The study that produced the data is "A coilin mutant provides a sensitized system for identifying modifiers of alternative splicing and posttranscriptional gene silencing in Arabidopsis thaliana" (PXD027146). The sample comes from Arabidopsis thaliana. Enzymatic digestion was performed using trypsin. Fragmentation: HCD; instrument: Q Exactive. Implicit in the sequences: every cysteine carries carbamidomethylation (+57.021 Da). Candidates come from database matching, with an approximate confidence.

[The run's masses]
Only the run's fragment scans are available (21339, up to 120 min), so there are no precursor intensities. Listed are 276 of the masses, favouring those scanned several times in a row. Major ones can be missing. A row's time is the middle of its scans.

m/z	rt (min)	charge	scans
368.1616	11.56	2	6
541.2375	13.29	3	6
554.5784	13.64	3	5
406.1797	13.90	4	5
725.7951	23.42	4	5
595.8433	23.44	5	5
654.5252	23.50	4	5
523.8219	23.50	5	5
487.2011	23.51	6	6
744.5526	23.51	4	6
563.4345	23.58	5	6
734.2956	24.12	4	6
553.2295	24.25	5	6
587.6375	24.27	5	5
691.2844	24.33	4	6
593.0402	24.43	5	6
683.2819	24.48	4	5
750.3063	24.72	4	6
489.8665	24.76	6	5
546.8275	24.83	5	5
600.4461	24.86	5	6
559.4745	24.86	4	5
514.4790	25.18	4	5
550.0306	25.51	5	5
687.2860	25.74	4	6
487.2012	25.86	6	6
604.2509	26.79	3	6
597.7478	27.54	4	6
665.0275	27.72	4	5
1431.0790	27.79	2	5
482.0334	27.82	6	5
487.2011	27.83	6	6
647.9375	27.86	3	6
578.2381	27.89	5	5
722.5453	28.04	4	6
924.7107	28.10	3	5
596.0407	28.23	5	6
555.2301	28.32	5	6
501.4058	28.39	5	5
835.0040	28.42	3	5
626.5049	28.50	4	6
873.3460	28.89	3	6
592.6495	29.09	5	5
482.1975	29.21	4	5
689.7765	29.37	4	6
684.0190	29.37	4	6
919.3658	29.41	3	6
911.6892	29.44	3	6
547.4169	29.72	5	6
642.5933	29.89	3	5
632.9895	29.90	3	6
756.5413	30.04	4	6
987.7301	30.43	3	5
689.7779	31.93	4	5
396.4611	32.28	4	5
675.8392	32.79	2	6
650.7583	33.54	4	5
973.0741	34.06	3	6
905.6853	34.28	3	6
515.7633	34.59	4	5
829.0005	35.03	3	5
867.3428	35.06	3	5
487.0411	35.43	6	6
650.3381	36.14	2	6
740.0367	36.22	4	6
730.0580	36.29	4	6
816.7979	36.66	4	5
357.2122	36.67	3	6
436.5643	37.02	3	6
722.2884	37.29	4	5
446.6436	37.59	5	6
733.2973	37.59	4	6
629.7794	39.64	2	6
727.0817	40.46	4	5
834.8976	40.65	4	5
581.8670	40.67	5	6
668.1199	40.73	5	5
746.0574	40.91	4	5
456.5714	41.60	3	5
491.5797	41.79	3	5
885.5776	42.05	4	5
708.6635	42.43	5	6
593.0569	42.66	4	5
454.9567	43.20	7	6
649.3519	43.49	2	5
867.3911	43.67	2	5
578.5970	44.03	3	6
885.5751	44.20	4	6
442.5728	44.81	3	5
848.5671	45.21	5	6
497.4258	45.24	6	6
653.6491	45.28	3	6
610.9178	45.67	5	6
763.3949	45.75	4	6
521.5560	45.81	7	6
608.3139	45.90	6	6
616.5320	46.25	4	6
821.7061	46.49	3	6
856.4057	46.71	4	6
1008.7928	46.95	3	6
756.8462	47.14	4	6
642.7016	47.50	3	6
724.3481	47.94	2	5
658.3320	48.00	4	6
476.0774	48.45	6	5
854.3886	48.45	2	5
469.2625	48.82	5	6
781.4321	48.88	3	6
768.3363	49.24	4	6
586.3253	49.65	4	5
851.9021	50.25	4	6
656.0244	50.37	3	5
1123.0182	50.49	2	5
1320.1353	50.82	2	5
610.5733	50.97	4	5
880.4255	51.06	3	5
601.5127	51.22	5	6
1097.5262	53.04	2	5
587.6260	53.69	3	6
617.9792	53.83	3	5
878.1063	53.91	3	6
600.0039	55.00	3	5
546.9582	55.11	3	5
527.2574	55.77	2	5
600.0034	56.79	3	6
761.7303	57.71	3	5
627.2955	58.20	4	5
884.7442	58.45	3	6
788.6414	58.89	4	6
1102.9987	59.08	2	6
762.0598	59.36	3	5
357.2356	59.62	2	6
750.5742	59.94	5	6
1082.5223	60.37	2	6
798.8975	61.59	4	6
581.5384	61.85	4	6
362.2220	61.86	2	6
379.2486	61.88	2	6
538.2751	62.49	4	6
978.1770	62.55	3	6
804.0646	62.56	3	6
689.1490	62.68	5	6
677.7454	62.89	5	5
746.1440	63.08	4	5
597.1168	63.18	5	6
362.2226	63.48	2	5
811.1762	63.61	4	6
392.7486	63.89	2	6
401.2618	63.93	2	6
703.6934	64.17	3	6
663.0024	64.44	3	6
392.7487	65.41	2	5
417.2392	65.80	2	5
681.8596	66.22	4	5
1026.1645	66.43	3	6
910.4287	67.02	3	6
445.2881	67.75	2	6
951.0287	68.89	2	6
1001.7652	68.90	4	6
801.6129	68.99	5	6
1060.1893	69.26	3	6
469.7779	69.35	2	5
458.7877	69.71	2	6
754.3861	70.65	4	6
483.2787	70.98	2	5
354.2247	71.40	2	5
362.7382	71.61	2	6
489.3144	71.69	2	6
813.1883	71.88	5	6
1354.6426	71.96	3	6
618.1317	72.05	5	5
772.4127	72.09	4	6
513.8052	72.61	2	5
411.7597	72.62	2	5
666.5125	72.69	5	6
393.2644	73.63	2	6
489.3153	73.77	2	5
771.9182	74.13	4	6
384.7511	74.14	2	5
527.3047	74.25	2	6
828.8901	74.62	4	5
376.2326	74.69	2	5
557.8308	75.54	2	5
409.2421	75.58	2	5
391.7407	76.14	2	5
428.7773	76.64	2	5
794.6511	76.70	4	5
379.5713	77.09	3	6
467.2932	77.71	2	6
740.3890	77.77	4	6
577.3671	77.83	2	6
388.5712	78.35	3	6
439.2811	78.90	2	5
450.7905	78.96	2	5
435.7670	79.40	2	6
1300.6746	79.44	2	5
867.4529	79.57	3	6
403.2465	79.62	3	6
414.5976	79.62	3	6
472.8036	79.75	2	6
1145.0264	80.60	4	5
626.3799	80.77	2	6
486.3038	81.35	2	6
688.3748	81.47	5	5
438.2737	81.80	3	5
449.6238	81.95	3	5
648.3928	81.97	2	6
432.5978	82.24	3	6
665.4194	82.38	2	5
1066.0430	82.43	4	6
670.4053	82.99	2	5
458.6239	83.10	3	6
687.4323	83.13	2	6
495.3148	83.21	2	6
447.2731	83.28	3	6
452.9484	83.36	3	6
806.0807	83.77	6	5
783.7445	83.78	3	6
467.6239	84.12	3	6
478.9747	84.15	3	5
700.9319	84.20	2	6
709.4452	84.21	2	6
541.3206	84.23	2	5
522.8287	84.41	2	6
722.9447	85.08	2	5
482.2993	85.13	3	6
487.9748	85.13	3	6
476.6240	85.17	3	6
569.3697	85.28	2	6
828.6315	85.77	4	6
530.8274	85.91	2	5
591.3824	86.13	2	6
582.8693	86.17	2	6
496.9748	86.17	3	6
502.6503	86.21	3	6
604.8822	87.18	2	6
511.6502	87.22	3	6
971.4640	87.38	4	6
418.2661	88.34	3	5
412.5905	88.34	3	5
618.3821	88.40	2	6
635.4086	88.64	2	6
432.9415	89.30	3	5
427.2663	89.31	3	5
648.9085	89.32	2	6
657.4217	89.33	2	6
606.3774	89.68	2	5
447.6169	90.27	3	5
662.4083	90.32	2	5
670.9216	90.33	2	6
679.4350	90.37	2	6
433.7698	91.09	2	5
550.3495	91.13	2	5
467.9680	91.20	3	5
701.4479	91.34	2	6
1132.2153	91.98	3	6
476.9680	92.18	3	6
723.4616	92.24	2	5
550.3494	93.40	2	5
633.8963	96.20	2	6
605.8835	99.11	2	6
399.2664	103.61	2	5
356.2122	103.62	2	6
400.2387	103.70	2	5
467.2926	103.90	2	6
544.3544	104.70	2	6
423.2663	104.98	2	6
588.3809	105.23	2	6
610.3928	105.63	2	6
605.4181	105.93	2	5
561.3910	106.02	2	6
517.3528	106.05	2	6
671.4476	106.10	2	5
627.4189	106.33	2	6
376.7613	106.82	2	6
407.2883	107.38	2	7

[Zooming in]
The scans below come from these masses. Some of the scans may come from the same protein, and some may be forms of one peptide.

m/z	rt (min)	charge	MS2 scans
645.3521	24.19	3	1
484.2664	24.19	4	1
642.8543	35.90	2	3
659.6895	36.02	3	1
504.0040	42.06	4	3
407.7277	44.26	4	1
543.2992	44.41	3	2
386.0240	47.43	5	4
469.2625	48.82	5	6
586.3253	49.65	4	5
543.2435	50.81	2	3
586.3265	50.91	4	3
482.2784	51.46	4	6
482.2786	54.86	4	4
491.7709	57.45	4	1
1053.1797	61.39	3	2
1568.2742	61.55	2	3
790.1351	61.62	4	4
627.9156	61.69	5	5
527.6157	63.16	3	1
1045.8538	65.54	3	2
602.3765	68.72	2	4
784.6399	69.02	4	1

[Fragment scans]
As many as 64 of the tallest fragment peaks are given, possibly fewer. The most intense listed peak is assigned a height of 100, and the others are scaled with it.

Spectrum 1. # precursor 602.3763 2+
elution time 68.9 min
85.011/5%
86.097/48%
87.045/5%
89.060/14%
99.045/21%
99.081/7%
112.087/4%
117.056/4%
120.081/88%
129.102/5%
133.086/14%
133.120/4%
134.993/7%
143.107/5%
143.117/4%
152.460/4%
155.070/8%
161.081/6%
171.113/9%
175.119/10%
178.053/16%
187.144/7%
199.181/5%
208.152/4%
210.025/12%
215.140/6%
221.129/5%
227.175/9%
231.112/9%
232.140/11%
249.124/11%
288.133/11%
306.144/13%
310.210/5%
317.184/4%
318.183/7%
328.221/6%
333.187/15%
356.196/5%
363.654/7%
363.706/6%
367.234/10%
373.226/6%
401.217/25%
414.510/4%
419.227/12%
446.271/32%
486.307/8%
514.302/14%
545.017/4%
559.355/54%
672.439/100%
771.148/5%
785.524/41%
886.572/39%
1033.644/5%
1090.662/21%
Best match: LGFTIILLTGR
How sure: very strong, 99%
Source protein: hypothetical protein (AT9943_LOCUS17021, A0A7G2F1H0)
Explained peaks: y_1 175.119; y_2 232.140; y_3 333.187; y_4 446.271; y_5 559.355; y_6 672.439; y_7 785.524; y_8 886.572; y_9 1033.644; y_10 1090.662; b_2 171.113; b_3 318.183; b_4 419.227; b_4-H2O 401.217; b_5-H2O 514.302; a_2 143.117; internal-TI-CO 187.144; internal-II-CO 199.181; internal-TI 215.140; internal-FT-CO 221.129; internal-II 227.175; internal-FT-H2O 231.112; internal-FT 249.124; internal-GFT-H2O 288.133; internal-GFT 306.144; internal-TII-H2O 310.210; internal-TII 328.221; imm(L/I) 86.097; imm(R-NH3) 112.087; imm(F) 120.081

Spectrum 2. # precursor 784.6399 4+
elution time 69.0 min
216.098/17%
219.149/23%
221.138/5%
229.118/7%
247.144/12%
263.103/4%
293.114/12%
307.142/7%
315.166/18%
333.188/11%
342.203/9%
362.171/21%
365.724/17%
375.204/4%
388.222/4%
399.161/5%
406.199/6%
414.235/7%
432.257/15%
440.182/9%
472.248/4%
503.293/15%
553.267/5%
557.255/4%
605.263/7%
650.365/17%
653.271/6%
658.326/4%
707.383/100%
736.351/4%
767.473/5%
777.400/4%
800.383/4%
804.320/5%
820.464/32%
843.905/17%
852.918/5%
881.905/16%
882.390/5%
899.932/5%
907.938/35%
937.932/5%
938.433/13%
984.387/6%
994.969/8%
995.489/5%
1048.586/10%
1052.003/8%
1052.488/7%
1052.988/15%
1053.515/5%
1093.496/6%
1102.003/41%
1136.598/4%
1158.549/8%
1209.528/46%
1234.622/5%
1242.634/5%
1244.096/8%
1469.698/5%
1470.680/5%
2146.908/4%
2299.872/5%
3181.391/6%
Best match: SQVVKEGYTIHGNTGDQWSDLLGFAVASR
How sure: very strong, 99%
Source protein: hypothetical protein (AT9943_LOCUS17021, A0A7G2F1H0)
Explained peaks: y_3 333.188; y_4 432.257; y_5 503.293; y_6 650.365; y_7 707.383; y_8 820.464; y_10 1048.586; b_2 216.098; b_3 315.166; b_4 414.235; b_16++ 843.905; b_17++ 907.938; b_20++ 1102.003; b_21++ 1158.549; y_16-H2O++ 852.918; b_20-NH3++ 1093.496; internal-DL 229.118; internal-DLL 342.203; internal-GFAV 375.204

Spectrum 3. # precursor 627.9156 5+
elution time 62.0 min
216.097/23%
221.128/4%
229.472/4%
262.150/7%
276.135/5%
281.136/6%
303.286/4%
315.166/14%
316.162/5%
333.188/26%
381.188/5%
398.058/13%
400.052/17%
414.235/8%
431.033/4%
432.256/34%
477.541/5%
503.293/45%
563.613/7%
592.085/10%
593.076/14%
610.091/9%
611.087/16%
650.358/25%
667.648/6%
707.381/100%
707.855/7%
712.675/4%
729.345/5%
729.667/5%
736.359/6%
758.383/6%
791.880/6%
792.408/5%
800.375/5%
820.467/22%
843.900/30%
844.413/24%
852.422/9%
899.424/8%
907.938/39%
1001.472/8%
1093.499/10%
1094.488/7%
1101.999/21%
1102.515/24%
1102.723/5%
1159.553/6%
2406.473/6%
Same neutral mass as scan 2, in a different charge state, but 7 min earlier. Recurring here: that scan's b_17++, b_20++, y_3, y_4, y_5, y_6, y_7 and y_8.
Best match: SQVVKEGYTIHGNTGDQWSDLLGFAVASR
How sure: very strong, 99%
Source protein: hypothetical protein (AT9943_LOCUS17021, A0A7G2F1H0)
Explained peaks: y_2 262.150; y_3 333.188; y_4 432.256; y_5 503.293; y_6 650.358; y_7 707.381; y_8 820.467; b_2 216.097; b_3 315.166; b_4 414.235; b_16++ 843.900; b_17++ 907.938; b_18+++ 667.648; b_20++ 1101.999; y_3-NH3 316.162; b_17-NH3++ 899.424; b_20-NH3++ 1093.499; internal-GFA 276.135

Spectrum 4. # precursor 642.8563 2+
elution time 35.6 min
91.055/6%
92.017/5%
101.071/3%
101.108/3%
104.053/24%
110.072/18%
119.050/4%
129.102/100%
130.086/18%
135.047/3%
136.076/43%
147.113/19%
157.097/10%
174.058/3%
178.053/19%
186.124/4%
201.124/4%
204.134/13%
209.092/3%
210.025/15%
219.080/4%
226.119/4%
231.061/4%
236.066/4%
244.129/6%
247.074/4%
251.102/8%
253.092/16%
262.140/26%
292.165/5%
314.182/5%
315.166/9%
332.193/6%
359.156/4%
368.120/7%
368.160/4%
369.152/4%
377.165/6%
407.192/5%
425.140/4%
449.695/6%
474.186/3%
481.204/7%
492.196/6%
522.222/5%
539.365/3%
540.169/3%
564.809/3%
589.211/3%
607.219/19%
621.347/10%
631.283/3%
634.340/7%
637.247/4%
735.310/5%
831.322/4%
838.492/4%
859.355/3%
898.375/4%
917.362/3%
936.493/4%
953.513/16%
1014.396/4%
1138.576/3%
Best match: [Carbamyl]-LLLRGQNDQGK
How sure: strong, 90%
Source protein: hypothetical protein (AT9943_LOCUS17021, A0A7G2F1H0)
Explained peaks: y_1 147.113; y_2 204.134; y_3 332.193; y_10++ 564.809; b_1 157.097; b_4 539.365; b_7 838.492; b_8 953.513; y_1-NH3 130.086; y_2-H2O 186.124; y_3-H2O 314.182; y_3-NH3 315.166; b_8-NH3 936.493; a_1 129.102; parent-NH3++ 634.340; imm(Q) 101.071; imm(K) 101.108

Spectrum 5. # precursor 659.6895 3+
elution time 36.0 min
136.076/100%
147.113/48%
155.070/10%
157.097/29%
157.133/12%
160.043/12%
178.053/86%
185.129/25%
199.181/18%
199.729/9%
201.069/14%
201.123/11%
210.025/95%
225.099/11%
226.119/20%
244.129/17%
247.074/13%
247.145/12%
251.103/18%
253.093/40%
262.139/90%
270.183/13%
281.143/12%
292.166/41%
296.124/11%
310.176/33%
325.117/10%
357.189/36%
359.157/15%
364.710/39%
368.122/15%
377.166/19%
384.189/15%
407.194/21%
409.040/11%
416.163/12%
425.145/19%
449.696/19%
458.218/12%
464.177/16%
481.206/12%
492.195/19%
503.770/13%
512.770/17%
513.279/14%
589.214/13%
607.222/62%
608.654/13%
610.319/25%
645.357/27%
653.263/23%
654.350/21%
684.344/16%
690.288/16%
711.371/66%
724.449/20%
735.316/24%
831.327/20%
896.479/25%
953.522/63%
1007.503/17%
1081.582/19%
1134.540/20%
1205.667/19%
Against scan 4, the neutral mass is about 692.35 Da heavier. Recurring here: scan 4's b_1, b_8 and y_1. Shifted by that mass: scan 4's y_2 to 896.479 (y_8 here).
Best match: [Carbamyl]-LLLRGQNDQGKTATQYK
How sure: strong, 85%
Source protein: hypothetical protein (AT9943_LOCUS17021, A0A7G2F1H0)
Explained peaks: y_1 147.113; y_2 310.176; y_5 610.319; y_6 711.371; y_8 896.479; y_9++ 512.770; b_1 157.097; b_2 270.183; b_6 724.449; b_8 953.522; b_9 1081.582; y_2-H2O 292.166; y_9-NH3 1007.503; y_9-H2O++ 503.770; imm(Y) 136.076

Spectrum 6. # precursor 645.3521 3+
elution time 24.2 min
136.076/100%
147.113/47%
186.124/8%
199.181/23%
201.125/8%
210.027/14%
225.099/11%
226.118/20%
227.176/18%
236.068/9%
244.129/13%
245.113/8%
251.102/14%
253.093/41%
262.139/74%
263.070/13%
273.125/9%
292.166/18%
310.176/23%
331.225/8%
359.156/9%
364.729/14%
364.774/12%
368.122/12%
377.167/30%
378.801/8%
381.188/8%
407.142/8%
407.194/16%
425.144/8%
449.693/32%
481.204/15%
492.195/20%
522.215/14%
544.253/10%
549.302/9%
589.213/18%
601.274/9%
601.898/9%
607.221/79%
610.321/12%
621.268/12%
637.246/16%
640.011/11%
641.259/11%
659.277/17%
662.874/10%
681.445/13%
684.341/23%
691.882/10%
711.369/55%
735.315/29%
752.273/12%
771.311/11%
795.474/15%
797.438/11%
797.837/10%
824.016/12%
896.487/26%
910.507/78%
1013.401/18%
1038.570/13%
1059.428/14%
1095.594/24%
Against scan 5, the neutral mass is about 43.01 Da lighter. Shared peaks include scan 5's y_1, y_2, y_5, y_6 and y_8. Shifted by that mass: scan 5's b_2 to 227.176, b_6 to 681.445, b_8 to 910.507, b_9 to 1038.570.
Best match: LLLRGQNDQGKTATQYK
How sure: very strong, 99%
Source protein: hypothetical protein (AT9943_LOCUS17021, A0A7G2F1H0)
Explained peaks: y_1 147.113; y_2 310.176; y_5 610.321; y_6 711.369; y_8 896.487; b_2 227.176; b_6 681.445; b_8 910.507; b_9 1038.570; b_10 1095.594; b_12++ 662.874; y_2-H2O 292.166; a_2 199.181; imm(Y) 136.076

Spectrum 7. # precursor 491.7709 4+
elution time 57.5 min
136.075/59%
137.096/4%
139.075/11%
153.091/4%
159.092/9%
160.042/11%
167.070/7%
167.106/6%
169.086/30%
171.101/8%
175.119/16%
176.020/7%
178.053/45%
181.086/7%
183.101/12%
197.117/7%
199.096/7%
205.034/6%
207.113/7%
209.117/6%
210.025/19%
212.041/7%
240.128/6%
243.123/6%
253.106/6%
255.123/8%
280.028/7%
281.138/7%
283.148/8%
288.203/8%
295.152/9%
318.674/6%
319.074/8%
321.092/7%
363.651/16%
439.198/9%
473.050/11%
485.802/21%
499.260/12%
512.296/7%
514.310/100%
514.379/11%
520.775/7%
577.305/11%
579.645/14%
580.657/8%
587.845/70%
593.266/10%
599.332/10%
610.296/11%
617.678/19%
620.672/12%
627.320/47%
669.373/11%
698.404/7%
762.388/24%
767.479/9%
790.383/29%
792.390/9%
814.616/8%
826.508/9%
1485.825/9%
Best match: NLRDAGYFGWNRLLLR
How sure: very strong, 99%
Source protein: hypothetical protein (AT9943_LOCUS17021, A0A7G2F1H0)
Explained peaks: y_1 175.119; y_2 288.203; y_7++ 485.802; y_8++ 514.310; y_9++ 587.845; y_10++ 669.373; y_14+++ 579.645; b_4 499.260; b_6 627.320; b_7 790.383; y_6-NH3 767.479; b_6-NH3 610.296; a_7 762.388; internal-AGYF 439.198; imm(Y) 136.075; imm(W) 159.092

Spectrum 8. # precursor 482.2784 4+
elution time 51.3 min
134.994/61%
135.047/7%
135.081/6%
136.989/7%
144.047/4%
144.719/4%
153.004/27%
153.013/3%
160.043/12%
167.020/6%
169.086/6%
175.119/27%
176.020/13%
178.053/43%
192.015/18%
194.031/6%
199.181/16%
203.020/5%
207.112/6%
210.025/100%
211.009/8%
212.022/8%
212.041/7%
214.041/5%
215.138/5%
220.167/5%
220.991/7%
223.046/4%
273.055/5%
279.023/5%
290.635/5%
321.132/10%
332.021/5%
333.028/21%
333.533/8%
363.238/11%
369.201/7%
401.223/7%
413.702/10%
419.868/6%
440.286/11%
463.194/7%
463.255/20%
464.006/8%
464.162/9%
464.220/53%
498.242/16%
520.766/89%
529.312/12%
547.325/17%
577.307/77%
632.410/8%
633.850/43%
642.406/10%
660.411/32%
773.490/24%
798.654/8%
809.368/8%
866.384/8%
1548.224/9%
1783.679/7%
Best match: KLGFTIILLTGRDEGHR
How sure: very strong, 99%
Source protein: hypothetical protein (AT9943_LOCUS17021, A0A7G2F1H0)
Explained peaks: y_1 175.119; y_3 369.201; y_4 498.242; y_7++ 413.702; y_8++ 464.220; y_9++ 520.766; y_10++ 577.307; y_11++ 633.850; b_5 547.325; b_6 660.411; b_7 773.490; y_7-NH3 809.368; b_5-H2O 529.312; b_6-H2O 642.406; a_6 632.410; internal-TI 215.138

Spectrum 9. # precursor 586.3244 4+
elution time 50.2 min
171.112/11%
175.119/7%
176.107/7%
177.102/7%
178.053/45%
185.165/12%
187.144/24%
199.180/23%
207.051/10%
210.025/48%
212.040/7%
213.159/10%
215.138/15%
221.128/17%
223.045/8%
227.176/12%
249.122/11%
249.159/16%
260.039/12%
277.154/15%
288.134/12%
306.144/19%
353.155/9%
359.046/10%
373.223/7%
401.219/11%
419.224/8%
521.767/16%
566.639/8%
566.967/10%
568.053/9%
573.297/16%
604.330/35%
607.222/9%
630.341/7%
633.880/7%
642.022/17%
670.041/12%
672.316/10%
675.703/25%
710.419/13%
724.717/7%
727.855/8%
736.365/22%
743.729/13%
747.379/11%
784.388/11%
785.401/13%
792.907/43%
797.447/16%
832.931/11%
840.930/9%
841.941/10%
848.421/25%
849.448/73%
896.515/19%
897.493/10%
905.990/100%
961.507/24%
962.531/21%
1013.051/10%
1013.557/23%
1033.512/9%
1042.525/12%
Best match: LGFTIILLTGRDEGHRSVTEK
How sure: strong, 90%
Source protein: hypothetical protein (AT9943_LOCUS17021, A0A7G2F1H0)
Explained peaks: y_9 1042.525; y_9++ 521.767; y_13++ 736.365; y_14++ 792.907; y_15++ 849.448; y_15+++ 566.639; y_16++ 905.990; y_16+++ 604.330; y_17++ 962.531; y_17+++ 642.022; y_18++ 1013.051; y_18+++ 675.703; y_19+++ 724.717; y_20+++ 743.729; b_2 171.112; b_4 419.224; y_13-NH3++ 727.855; y_14-NH3++ 784.388; y_15-NH3++ 840.930; b_4-H2O 401.219; internal-TI-CO 187.144; internal-II-CO 199.180; internal-TI 215.138; internal-FT-CO 221.128; internal-II 227.176; internal-FT 249.122; internal-GFT-H2O 288.134; internal-GFT 306.144; y_18++ isotope 1013.557

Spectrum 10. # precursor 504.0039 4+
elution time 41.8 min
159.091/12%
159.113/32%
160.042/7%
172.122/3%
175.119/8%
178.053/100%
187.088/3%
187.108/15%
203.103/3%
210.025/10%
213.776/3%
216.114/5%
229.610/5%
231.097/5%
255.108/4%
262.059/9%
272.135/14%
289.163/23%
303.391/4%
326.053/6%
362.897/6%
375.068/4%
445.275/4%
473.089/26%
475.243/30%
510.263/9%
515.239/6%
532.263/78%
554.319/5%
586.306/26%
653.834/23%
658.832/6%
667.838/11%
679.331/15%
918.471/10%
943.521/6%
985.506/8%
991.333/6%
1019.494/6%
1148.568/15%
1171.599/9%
Best match: SVTEKNLRDAGYFGWNR
How sure: strong, 90%
Source protein: hypothetical protein (AT9943_LOCUS17021, A0A7G2F1H0)
Explained peaks: y_1 175.119; y_2 289.163; y_3 475.243; y_4 532.263; y_5 679.331; b_2 187.108; b_11 1171.599; b_11++ 586.306; b_12++ 667.838; y_2-NH3 272.135; y_3-NH3++ 229.610; y_4-NH3 515.239; b_12-H2O++ 658.832; a_2 159.113; internal-TE-CO 203.103; internal-TE 231.097; imm(W) 159.091

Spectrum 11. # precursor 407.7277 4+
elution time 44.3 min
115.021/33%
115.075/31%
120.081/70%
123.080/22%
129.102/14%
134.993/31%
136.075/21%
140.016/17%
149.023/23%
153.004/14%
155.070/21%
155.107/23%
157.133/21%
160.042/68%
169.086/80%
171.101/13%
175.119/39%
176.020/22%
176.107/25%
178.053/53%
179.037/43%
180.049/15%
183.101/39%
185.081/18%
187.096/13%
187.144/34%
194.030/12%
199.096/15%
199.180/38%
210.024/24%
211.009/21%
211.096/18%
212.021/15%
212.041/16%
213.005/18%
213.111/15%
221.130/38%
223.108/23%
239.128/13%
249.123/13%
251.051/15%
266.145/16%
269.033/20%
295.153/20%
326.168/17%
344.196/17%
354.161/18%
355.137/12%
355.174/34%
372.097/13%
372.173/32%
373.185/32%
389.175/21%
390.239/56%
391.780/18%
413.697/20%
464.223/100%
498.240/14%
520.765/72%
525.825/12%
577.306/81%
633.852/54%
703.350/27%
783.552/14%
Relative to scan 8, the neutral mass is about 298.20 Da lighter. The peaks in common include that scan's y_1, y_4, y_7++, y_8++, y_9++, y_10++ and y_11++. Shifted by that mass: that scan's b_5 to 249.123 (b_2 here).
Best match: FTIILLTGRDEGHR
How sure: very strong, 99%
Source protein: hypothetical protein (AT9943_LOCUS17021, A0A7G2F1H0)
Explained peaks: y_1 175.119; y_4 498.240; y_7++ 413.697; y_8++ 464.223; y_9++ 520.765; y_10++ 577.306; y_11++ 633.852; b_2 249.123; y_2-NH3 295.153; b_3-H2O 344.196; a_2 221.130; imm(F) 120.081

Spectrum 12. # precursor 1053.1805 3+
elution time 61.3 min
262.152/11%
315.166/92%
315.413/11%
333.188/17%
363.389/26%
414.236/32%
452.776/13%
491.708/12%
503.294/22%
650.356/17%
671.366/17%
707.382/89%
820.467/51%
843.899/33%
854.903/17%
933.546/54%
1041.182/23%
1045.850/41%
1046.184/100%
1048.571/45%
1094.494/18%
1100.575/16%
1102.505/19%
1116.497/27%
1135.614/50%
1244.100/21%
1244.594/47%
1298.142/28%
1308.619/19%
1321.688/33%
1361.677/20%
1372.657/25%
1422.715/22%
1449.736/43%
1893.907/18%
Relative to scan 3, this peptide measures about 21.98 Da heavier. The peaks in common include scan 3's b_3, b_4, y_2, y_3, y_5, y_6, y_7 and y_8. Shifted by that mass, divided by the ion's charge: that scan's b_16++ to 854.903.
Best match: SQVVKEGYTIHGNTGDQWSDLLGFAVASR and a sodium ion in place of a proton (+21.982 Da), position not fixed by the fragments
How sure: strong, 90%
Source protein: hypothetical protein (AT9943_LOCUS17021, A0A7G2F1H0)
Explained peaks: y_2 262.152; y_3 333.188; y_5 503.294; y_6 650.356; y_7 707.382; y_8 820.467; y_9 933.546; y_10 1048.571; y_11 1135.614; y_12 1321.688; y_13 1449.736; y_23++ 1244.100; y_24++ 1308.619; y_25++ 1372.657; b_3 315.166; b_4 414.236; b_6 671.366; b_16++ 854.903; y_23++ isotope 1244.594

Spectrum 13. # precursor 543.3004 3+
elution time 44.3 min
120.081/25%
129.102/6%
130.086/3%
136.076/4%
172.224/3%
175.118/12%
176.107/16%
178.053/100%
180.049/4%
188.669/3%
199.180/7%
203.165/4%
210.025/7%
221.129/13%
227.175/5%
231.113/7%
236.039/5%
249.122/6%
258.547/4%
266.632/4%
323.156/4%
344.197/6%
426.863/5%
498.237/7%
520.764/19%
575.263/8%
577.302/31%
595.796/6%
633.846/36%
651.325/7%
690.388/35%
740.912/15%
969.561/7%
The same neutral mass as scan 11, at another charge and at about the same time. Shared peaks include that scan's b_2, y_1, y_4, y_9++, y_10++ and y_11++.
Best match: FTIILLTGRDEGHR
How sure: very strong, 99%
Source protein: hypothetical protein (AT9943_LOCUS17021, A0A7G2F1H0)
Explained peaks: y_1 175.118; y_4 498.237; y_9++ 520.764; y_10++ 577.302; y_11++ 633.846; y_12++ 690.388; y_13++ 740.912; b_2 249.122; b_2-H2O 231.113; b_3-H2O 344.197; a_2 221.129; internal-II-CO 199.180; internal-II 227.175; imm(F) 120.081

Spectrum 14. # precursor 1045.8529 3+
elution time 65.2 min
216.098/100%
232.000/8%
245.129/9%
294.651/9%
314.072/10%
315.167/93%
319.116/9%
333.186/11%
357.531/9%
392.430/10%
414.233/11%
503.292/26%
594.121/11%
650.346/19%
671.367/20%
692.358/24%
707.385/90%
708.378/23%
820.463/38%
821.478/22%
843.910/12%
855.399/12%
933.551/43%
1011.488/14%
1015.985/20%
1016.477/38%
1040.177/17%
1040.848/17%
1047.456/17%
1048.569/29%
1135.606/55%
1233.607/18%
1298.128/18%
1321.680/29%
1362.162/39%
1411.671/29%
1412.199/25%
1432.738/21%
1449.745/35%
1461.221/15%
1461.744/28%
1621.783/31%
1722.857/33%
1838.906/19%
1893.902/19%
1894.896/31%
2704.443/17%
Same neutral mass as scan 3, in a different charge state, but 3 min later. The peaks in common include scan 3's b_2, b_3, b_4, b_16++, y_3, y_5, y_7 and y_8.
Best match: SQVVKEGYTIHGNTGDQWSDLLGFAVASR
How sure: very strong, 99%
Source protein: hypothetical protein (AT9943_LOCUS17021, A0A7G2F1H0)
Explained peaks: y_3 333.186; y_5 503.292; y_7 707.385; y_8 820.463; y_9 933.551; y_10 1048.569; y_11 1135.606; y_12 1321.680; y_13 1449.745; y_15 1621.783; y_16 1722.857; y_18 1893.902; y_19++ 1015.985; b_2 216.098; b_3 315.167; b_4 414.233; b_6 671.367; b_12++ 650.346; b_16++ 843.910; y_13-NH3 1432.738; parent-NH3+++ 1040.177; y_18 isotope 1894.896

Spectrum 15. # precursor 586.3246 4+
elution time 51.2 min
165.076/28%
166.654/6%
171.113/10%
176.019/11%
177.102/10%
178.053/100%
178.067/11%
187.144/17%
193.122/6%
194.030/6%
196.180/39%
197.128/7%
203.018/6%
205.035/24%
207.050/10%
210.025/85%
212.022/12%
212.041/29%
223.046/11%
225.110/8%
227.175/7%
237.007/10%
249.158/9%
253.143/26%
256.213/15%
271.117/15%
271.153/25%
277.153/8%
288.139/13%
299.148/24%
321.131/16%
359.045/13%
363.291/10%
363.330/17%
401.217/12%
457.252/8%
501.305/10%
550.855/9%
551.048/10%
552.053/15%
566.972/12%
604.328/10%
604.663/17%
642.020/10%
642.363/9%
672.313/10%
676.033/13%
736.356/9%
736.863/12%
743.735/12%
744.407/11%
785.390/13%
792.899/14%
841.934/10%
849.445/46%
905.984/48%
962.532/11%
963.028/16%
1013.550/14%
The same precursor as scan 9. Recurring here: that scan's y_13++, y_14++, y_15++, y_16++, y_16+++, y_17++, y_17+++ and y_20+++.
Best match: LGFTIILLTGRDEGHRSVTEK
How sure: strong, 90%
Source protein: hypothetical protein (AT9943_LOCUS17021, A0A7G2F1H0)
Explained peaks: y_8++ 457.252; y_13++ 736.356; y_14++ 792.899; y_15++ 849.445; y_16++ 905.984; y_16+++ 604.328; y_17++ 962.532; y_17+++ 642.020; y_20+++ 743.735; b_2 171.113; b_4-H2O 401.217; b_12-NH3++ 642.363; y_16+++ isotope 604.663; y_13++ isotope 736.863; y_17++ isotope 963.028

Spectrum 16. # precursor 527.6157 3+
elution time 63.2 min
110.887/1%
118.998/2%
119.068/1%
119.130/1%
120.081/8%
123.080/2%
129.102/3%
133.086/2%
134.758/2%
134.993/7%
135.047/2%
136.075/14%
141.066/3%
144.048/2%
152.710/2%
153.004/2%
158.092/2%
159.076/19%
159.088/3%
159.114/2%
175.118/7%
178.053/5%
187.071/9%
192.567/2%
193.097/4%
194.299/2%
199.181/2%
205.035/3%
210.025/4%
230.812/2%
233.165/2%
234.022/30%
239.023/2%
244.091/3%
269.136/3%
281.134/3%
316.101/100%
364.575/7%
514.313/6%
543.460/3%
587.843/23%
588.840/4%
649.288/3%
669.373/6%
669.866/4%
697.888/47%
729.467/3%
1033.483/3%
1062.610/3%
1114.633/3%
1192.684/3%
Against scan 7, this peptide measures about 383.23 Da lighter. Shared peaks include that scan's y_1, y_8++, y_9++ and y_10++. Moved by the same mass: that scan's b_6 to 244.091 (b_3 here).
Best match: DAGYFGWNRLLLR
How sure: strong, 90%
Source protein: hypothetical protein (AT9943_LOCUS17021, A0A7G2F1H0)
Explained peaks: y_1 175.118; y_8++ 514.313; y_9++ 587.843; y_10++ 669.373; y_11++ 697.888; b_2 187.071; b_3 244.091; y_1-NH3 158.092; a_2 159.076; imm(F) 120.081; imm(Y) 136.075

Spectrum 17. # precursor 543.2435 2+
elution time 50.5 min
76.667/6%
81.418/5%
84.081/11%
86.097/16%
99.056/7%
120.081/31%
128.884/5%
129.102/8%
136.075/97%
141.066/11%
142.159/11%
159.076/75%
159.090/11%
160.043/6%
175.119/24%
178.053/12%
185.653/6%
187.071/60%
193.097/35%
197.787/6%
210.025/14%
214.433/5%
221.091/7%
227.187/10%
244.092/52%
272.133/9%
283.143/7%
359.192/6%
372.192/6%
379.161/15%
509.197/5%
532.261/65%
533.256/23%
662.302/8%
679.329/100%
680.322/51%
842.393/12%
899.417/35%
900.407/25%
Relative to scan 16, the neutral mass is about 495.35 Da lighter. Shared peaks include scan 16's b_2, b_3 and y_1.
Best match: DAGYFGWNR
How sure: very strong, 99%
Source protein: hypothetical protein (AT9943_LOCUS17021, A0A7G2F1H0)
Explained peaks: y_1 175.119; y_4 532.261; y_5 679.329; y_6 842.393; y_7 899.417; b_2 187.071; b_3 244.092; y_2-NH3 272.133; y_5-NH3 662.302; a_2 159.076; internal-GY-CO 193.097; internal-GY 221.091; imm(F) 120.081; imm(Y) 136.075; imm(W) 159.090

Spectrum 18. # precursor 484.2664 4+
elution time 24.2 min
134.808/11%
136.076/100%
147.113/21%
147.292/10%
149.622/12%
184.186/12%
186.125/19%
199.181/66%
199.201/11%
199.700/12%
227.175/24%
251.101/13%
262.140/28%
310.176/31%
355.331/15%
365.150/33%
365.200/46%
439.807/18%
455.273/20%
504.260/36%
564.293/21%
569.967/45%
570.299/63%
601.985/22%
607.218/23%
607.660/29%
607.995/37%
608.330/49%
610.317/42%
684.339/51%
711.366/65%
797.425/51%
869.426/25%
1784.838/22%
The same neutral mass as scan 6, at another charge and at about the same time. The peaks in common include scan 6's b_2, y_1, y_2, y_5 and y_6.
Best match: LLLRGQNDQGKTATQYK
How sure: strong, 90%
Source protein: hypothetical protein (AT9943_LOCUS17021, A0A7G2F1H0)
Explained peaks: y_1 147.113; y_2 310.176; y_5 610.317; y_6 711.366; y_10++ 570.299; y_15+++ 569.967; y_16+++ 607.660; b_2 227.175; y_9-NH3++ 504.260; a_2 199.181; internal-GK 186.125; internal-LRGQ 455.273; imm(Y) 136.076; y_16+++ isotope 607.995; y_16+++ 2nd isotope 608.330

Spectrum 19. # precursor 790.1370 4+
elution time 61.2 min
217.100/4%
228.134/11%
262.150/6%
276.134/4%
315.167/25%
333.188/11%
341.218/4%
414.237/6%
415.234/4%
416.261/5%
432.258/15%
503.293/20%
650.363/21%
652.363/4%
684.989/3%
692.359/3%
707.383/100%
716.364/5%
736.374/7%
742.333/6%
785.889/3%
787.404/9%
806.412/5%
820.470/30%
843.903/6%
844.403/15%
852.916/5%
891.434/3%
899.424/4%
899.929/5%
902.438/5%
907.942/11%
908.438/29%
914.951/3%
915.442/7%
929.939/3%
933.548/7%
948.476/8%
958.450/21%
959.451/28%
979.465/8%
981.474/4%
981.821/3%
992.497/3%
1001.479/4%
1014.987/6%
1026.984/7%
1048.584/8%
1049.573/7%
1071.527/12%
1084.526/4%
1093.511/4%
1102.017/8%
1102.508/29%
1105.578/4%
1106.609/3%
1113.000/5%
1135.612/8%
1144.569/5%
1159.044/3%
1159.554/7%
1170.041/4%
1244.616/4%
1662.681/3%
Best match: unknown

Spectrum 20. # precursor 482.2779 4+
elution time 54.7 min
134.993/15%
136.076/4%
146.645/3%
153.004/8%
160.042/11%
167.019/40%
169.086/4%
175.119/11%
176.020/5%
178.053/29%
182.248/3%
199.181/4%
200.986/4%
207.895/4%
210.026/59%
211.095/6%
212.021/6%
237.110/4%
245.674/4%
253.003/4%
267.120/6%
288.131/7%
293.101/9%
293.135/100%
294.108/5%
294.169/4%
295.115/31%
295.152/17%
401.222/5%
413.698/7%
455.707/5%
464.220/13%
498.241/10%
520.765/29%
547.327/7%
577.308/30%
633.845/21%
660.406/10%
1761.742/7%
Same precursor as scan 8, but 3 min later. Shared peaks include scan 8's b_6, y_1, y_4, y_7++, y_8++, y_9++, y_10++ and y_11++.
Best match: KLGFTIILLTGRDEGHR
How sure: very strong, 99%
Source protein: hypothetical protein (AT9943_LOCUS17021, A0A7G2F1H0)
Explained peaks: y_1 175.119; y_4 498.241; y_7++ 413.698; y_8++ 464.220; y_9++ 520.765; y_10++ 577.308; y_11++ 633.845; b_5 547.327; b_6 660.406; y_2-H2O 294.169; y_2-NH3 295.152; y_8-NH3++ 455.707

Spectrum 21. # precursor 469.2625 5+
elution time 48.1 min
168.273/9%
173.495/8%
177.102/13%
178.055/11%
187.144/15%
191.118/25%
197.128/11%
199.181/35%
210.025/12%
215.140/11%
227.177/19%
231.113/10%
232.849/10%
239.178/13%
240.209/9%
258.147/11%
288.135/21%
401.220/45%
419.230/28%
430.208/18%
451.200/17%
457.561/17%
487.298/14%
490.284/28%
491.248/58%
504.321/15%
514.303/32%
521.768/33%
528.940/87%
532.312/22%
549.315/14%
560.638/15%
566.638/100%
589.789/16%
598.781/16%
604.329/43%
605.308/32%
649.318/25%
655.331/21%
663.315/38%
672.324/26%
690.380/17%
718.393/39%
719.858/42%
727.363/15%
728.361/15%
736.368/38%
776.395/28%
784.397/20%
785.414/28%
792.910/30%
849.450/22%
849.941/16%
The same neutral mass as scan 15, in a different charge state, but 3 min earlier. Recurring here: that scan's y_13++, y_14++, y_15++ and y_16+++.
Best match: LGFTIILLTGRDEGHRSVTEK
How sure: strong, 90%
Source protein: hypothetical protein (AT9943_LOCUS17021, A0A7G2F1H0)
Explained peaks: y_9++ 521.768; y_12+++ 457.561; y_13++ 736.368; y_13+++ 491.248; y_14++ 792.910; y_14+++ 528.940; y_15++ 849.450; y_15+++ 566.638; y_16+++ 604.329; b_4 419.230; b_5 532.312; y_2-H2O 258.147; y_13-H2O++ 727.363; y_14-NH3++ 784.397; b_4-H2O 401.220; b_5-H2O 514.303; a_5 504.321; internal-TI-CO 187.144; internal-TI-H2O 197.128; internal-II-CO 199.181; internal-TI 215.140; internal-II 227.177; internal-TGRD 430.208

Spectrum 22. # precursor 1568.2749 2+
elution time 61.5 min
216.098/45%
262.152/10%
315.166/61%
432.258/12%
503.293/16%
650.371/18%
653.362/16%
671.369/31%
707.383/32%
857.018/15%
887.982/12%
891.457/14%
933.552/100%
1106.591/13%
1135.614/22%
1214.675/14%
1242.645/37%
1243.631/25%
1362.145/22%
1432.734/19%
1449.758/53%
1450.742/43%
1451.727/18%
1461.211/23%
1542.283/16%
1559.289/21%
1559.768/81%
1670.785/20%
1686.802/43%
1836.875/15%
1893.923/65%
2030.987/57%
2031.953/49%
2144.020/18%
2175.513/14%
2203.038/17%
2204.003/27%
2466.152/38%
The same neutral mass as scan 14, in a different charge state, but 4 min earlier. Recurring here: that scan's b_3, b_6, y_5, y_7, y_9, y_11, y_13 and y_18.
Best match: SQVVKEGYTIHGNTGDQWSDLLGFAVASR
How sure: very strong, 99%
Source protein: hypothetical protein (AT9943_LOCUS17021, A0A7G2F1H0)
Explained peaks: y_2 262.152; y_4 432.258; y_5 503.293; y_6 650.371; y_7 707.383; y_9 933.552; y_11 1135.614; y_13 1449.758; y_17 1836.875; y_18 1893.923; y_19 2030.987; y_20 2144.020; b_2 216.098; b_3 315.166; b_6 671.369; b_8 891.457; b_11 1242.645; b_16 1686.802; b_20 2203.038; y_13-NH3 1432.734; y_27-H2O++ 1451.727; b_6-H2O 653.362; parent-H2O++ 1559.289; parent-NH3++ 1559.768

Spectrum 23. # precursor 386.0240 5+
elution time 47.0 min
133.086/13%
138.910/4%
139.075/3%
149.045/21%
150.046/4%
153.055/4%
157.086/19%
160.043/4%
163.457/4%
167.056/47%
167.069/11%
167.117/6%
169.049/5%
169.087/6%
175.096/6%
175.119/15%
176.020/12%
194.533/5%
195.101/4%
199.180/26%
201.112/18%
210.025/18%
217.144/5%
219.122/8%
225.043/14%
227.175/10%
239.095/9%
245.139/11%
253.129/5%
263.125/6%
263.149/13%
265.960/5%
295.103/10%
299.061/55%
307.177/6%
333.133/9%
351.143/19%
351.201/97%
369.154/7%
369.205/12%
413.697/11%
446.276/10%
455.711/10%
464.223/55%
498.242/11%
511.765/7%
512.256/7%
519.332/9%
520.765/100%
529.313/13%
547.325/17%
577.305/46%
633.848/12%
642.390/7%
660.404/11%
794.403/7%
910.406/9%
Same neutral mass as scan 8, at another charge, but 4 min earlier. Recurring here: that scan's y_1, y_3, y_4, y_7++, y_8++, y_9++, y_10++ and y_11++.
Best match: KLGFTIILLTGRDEGHR
How sure: very strong, 99%
Source protein: hypothetical protein (AT9943_LOCUS17021, A0A7G2F1H0)
Explained peaks: y_1 175.119; y_3 369.205; y_4 498.242; y_7++ 413.697; y_8++ 464.223; y_9++ 520.765; y_10++ 577.305; y_11++ 633.848; b_4 446.276; b_5 547.325; b_6 660.404; y_8-NH3 910.406; y_8-NH3++ 455.711; y_9-H2O++ 511.765; y_9-NH3++ 512.256; b_5-H2O 529.313; b_6-H2O 642.390; a_5 519.332

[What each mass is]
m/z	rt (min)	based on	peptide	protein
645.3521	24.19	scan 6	LLLRGQNDQGKTATQYK	hypothetical protein (A0A7G2F1H0)
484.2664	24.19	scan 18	LLLRGQNDQGKTATQYK	hypothetical protein (A0A7G2F1H0)
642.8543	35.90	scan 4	[Carbamyl]-LLLRGQNDQGK	hypothetical protein (A0A7G2F1H0)
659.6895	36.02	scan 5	[Carbamyl]-LLLRGQNDQGKTATQYK	hypothetical protein (A0A7G2F1H0)
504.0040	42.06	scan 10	SVTEKNLRDAGYFGWNR	hypothetical protein (A0A7G2F1H0)
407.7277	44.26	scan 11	FTIILLTGRDEGHR	hypothetical protein (A0A7G2F1H0)
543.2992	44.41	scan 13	FTIILLTGRDEGHR	hypothetical protein (A0A7G2F1H0)
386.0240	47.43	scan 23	KLGFTIILLTGRDEGHR	hypothetical protein (A0A7G2F1H0)
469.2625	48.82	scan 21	LGFTIILLTGRDEGHRSVTEK	hypothetical protein (A0A7G2F1H0)
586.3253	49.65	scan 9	LGFTIILLTGRDEGHRSVTEK	hypothetical protein (A0A7G2F1H0)
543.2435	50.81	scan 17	DAGYFGWNR	hypothetical protein (A0A7G2F1H0)
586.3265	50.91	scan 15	LGFTIILLTGRDEGHRSVTEK	hypothetical protein (A0A7G2F1H0)
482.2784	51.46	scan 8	KLGFTIILLTGRDEGHR	hypothetical protein (A0A7G2F1H0)
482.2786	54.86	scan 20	KLGFTIILLTGRDEGHR	hypothetical protein (A0A7G2F1H0)
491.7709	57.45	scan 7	NLRDAGYFGWNRLLLR	hypothetical protein (A0A7G2F1H0)
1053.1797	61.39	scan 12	SQVVKEGYTIHGNTGDQWSDLLGFAVASR with a sodium ion in place of a proton (+21.982 Da); the site is not settled	hypothetical protein (A0A7G2F1H0)
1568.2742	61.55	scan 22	SQVVKEGYTIHGNTGDQWSDLLGFAVASR	hypothetical protein (A0A7G2F1H0)
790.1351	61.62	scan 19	unlabelled	-
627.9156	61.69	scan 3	SQVVKEGYTIHGNTGDQWSDLLGFAVASR	hypothetical protein (A0A7G2F1H0)
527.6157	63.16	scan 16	DAGYFGWNRLLLR	hypothetical protein (A0A7G2F1H0)
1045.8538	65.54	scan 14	SQVVKEGYTIHGNTGDQWSDLLGFAVASR	hypothetical protein (A0A7G2F1H0)
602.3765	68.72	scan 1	LGFTIILLTGR	hypothetical protein (A0A7G2F1H0)
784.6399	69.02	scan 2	SQVVKEGYTIHGNTGDQWSDLLGFAVASR	hypothetical protein (A0A7G2F1H0)

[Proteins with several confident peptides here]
- Scans 1, 2, 3, 4, 5, 6, 7, 8, 9, 10, 11, 12, 13, 14, 15, 16, 17, 18, 20, 21, 22 and 23: 11 peptides of hypothetical protein (AT9943_LOCUS17021, A0A7G2F1H0). These scans cover residues 161-211 and 216-244 of its 501 residues.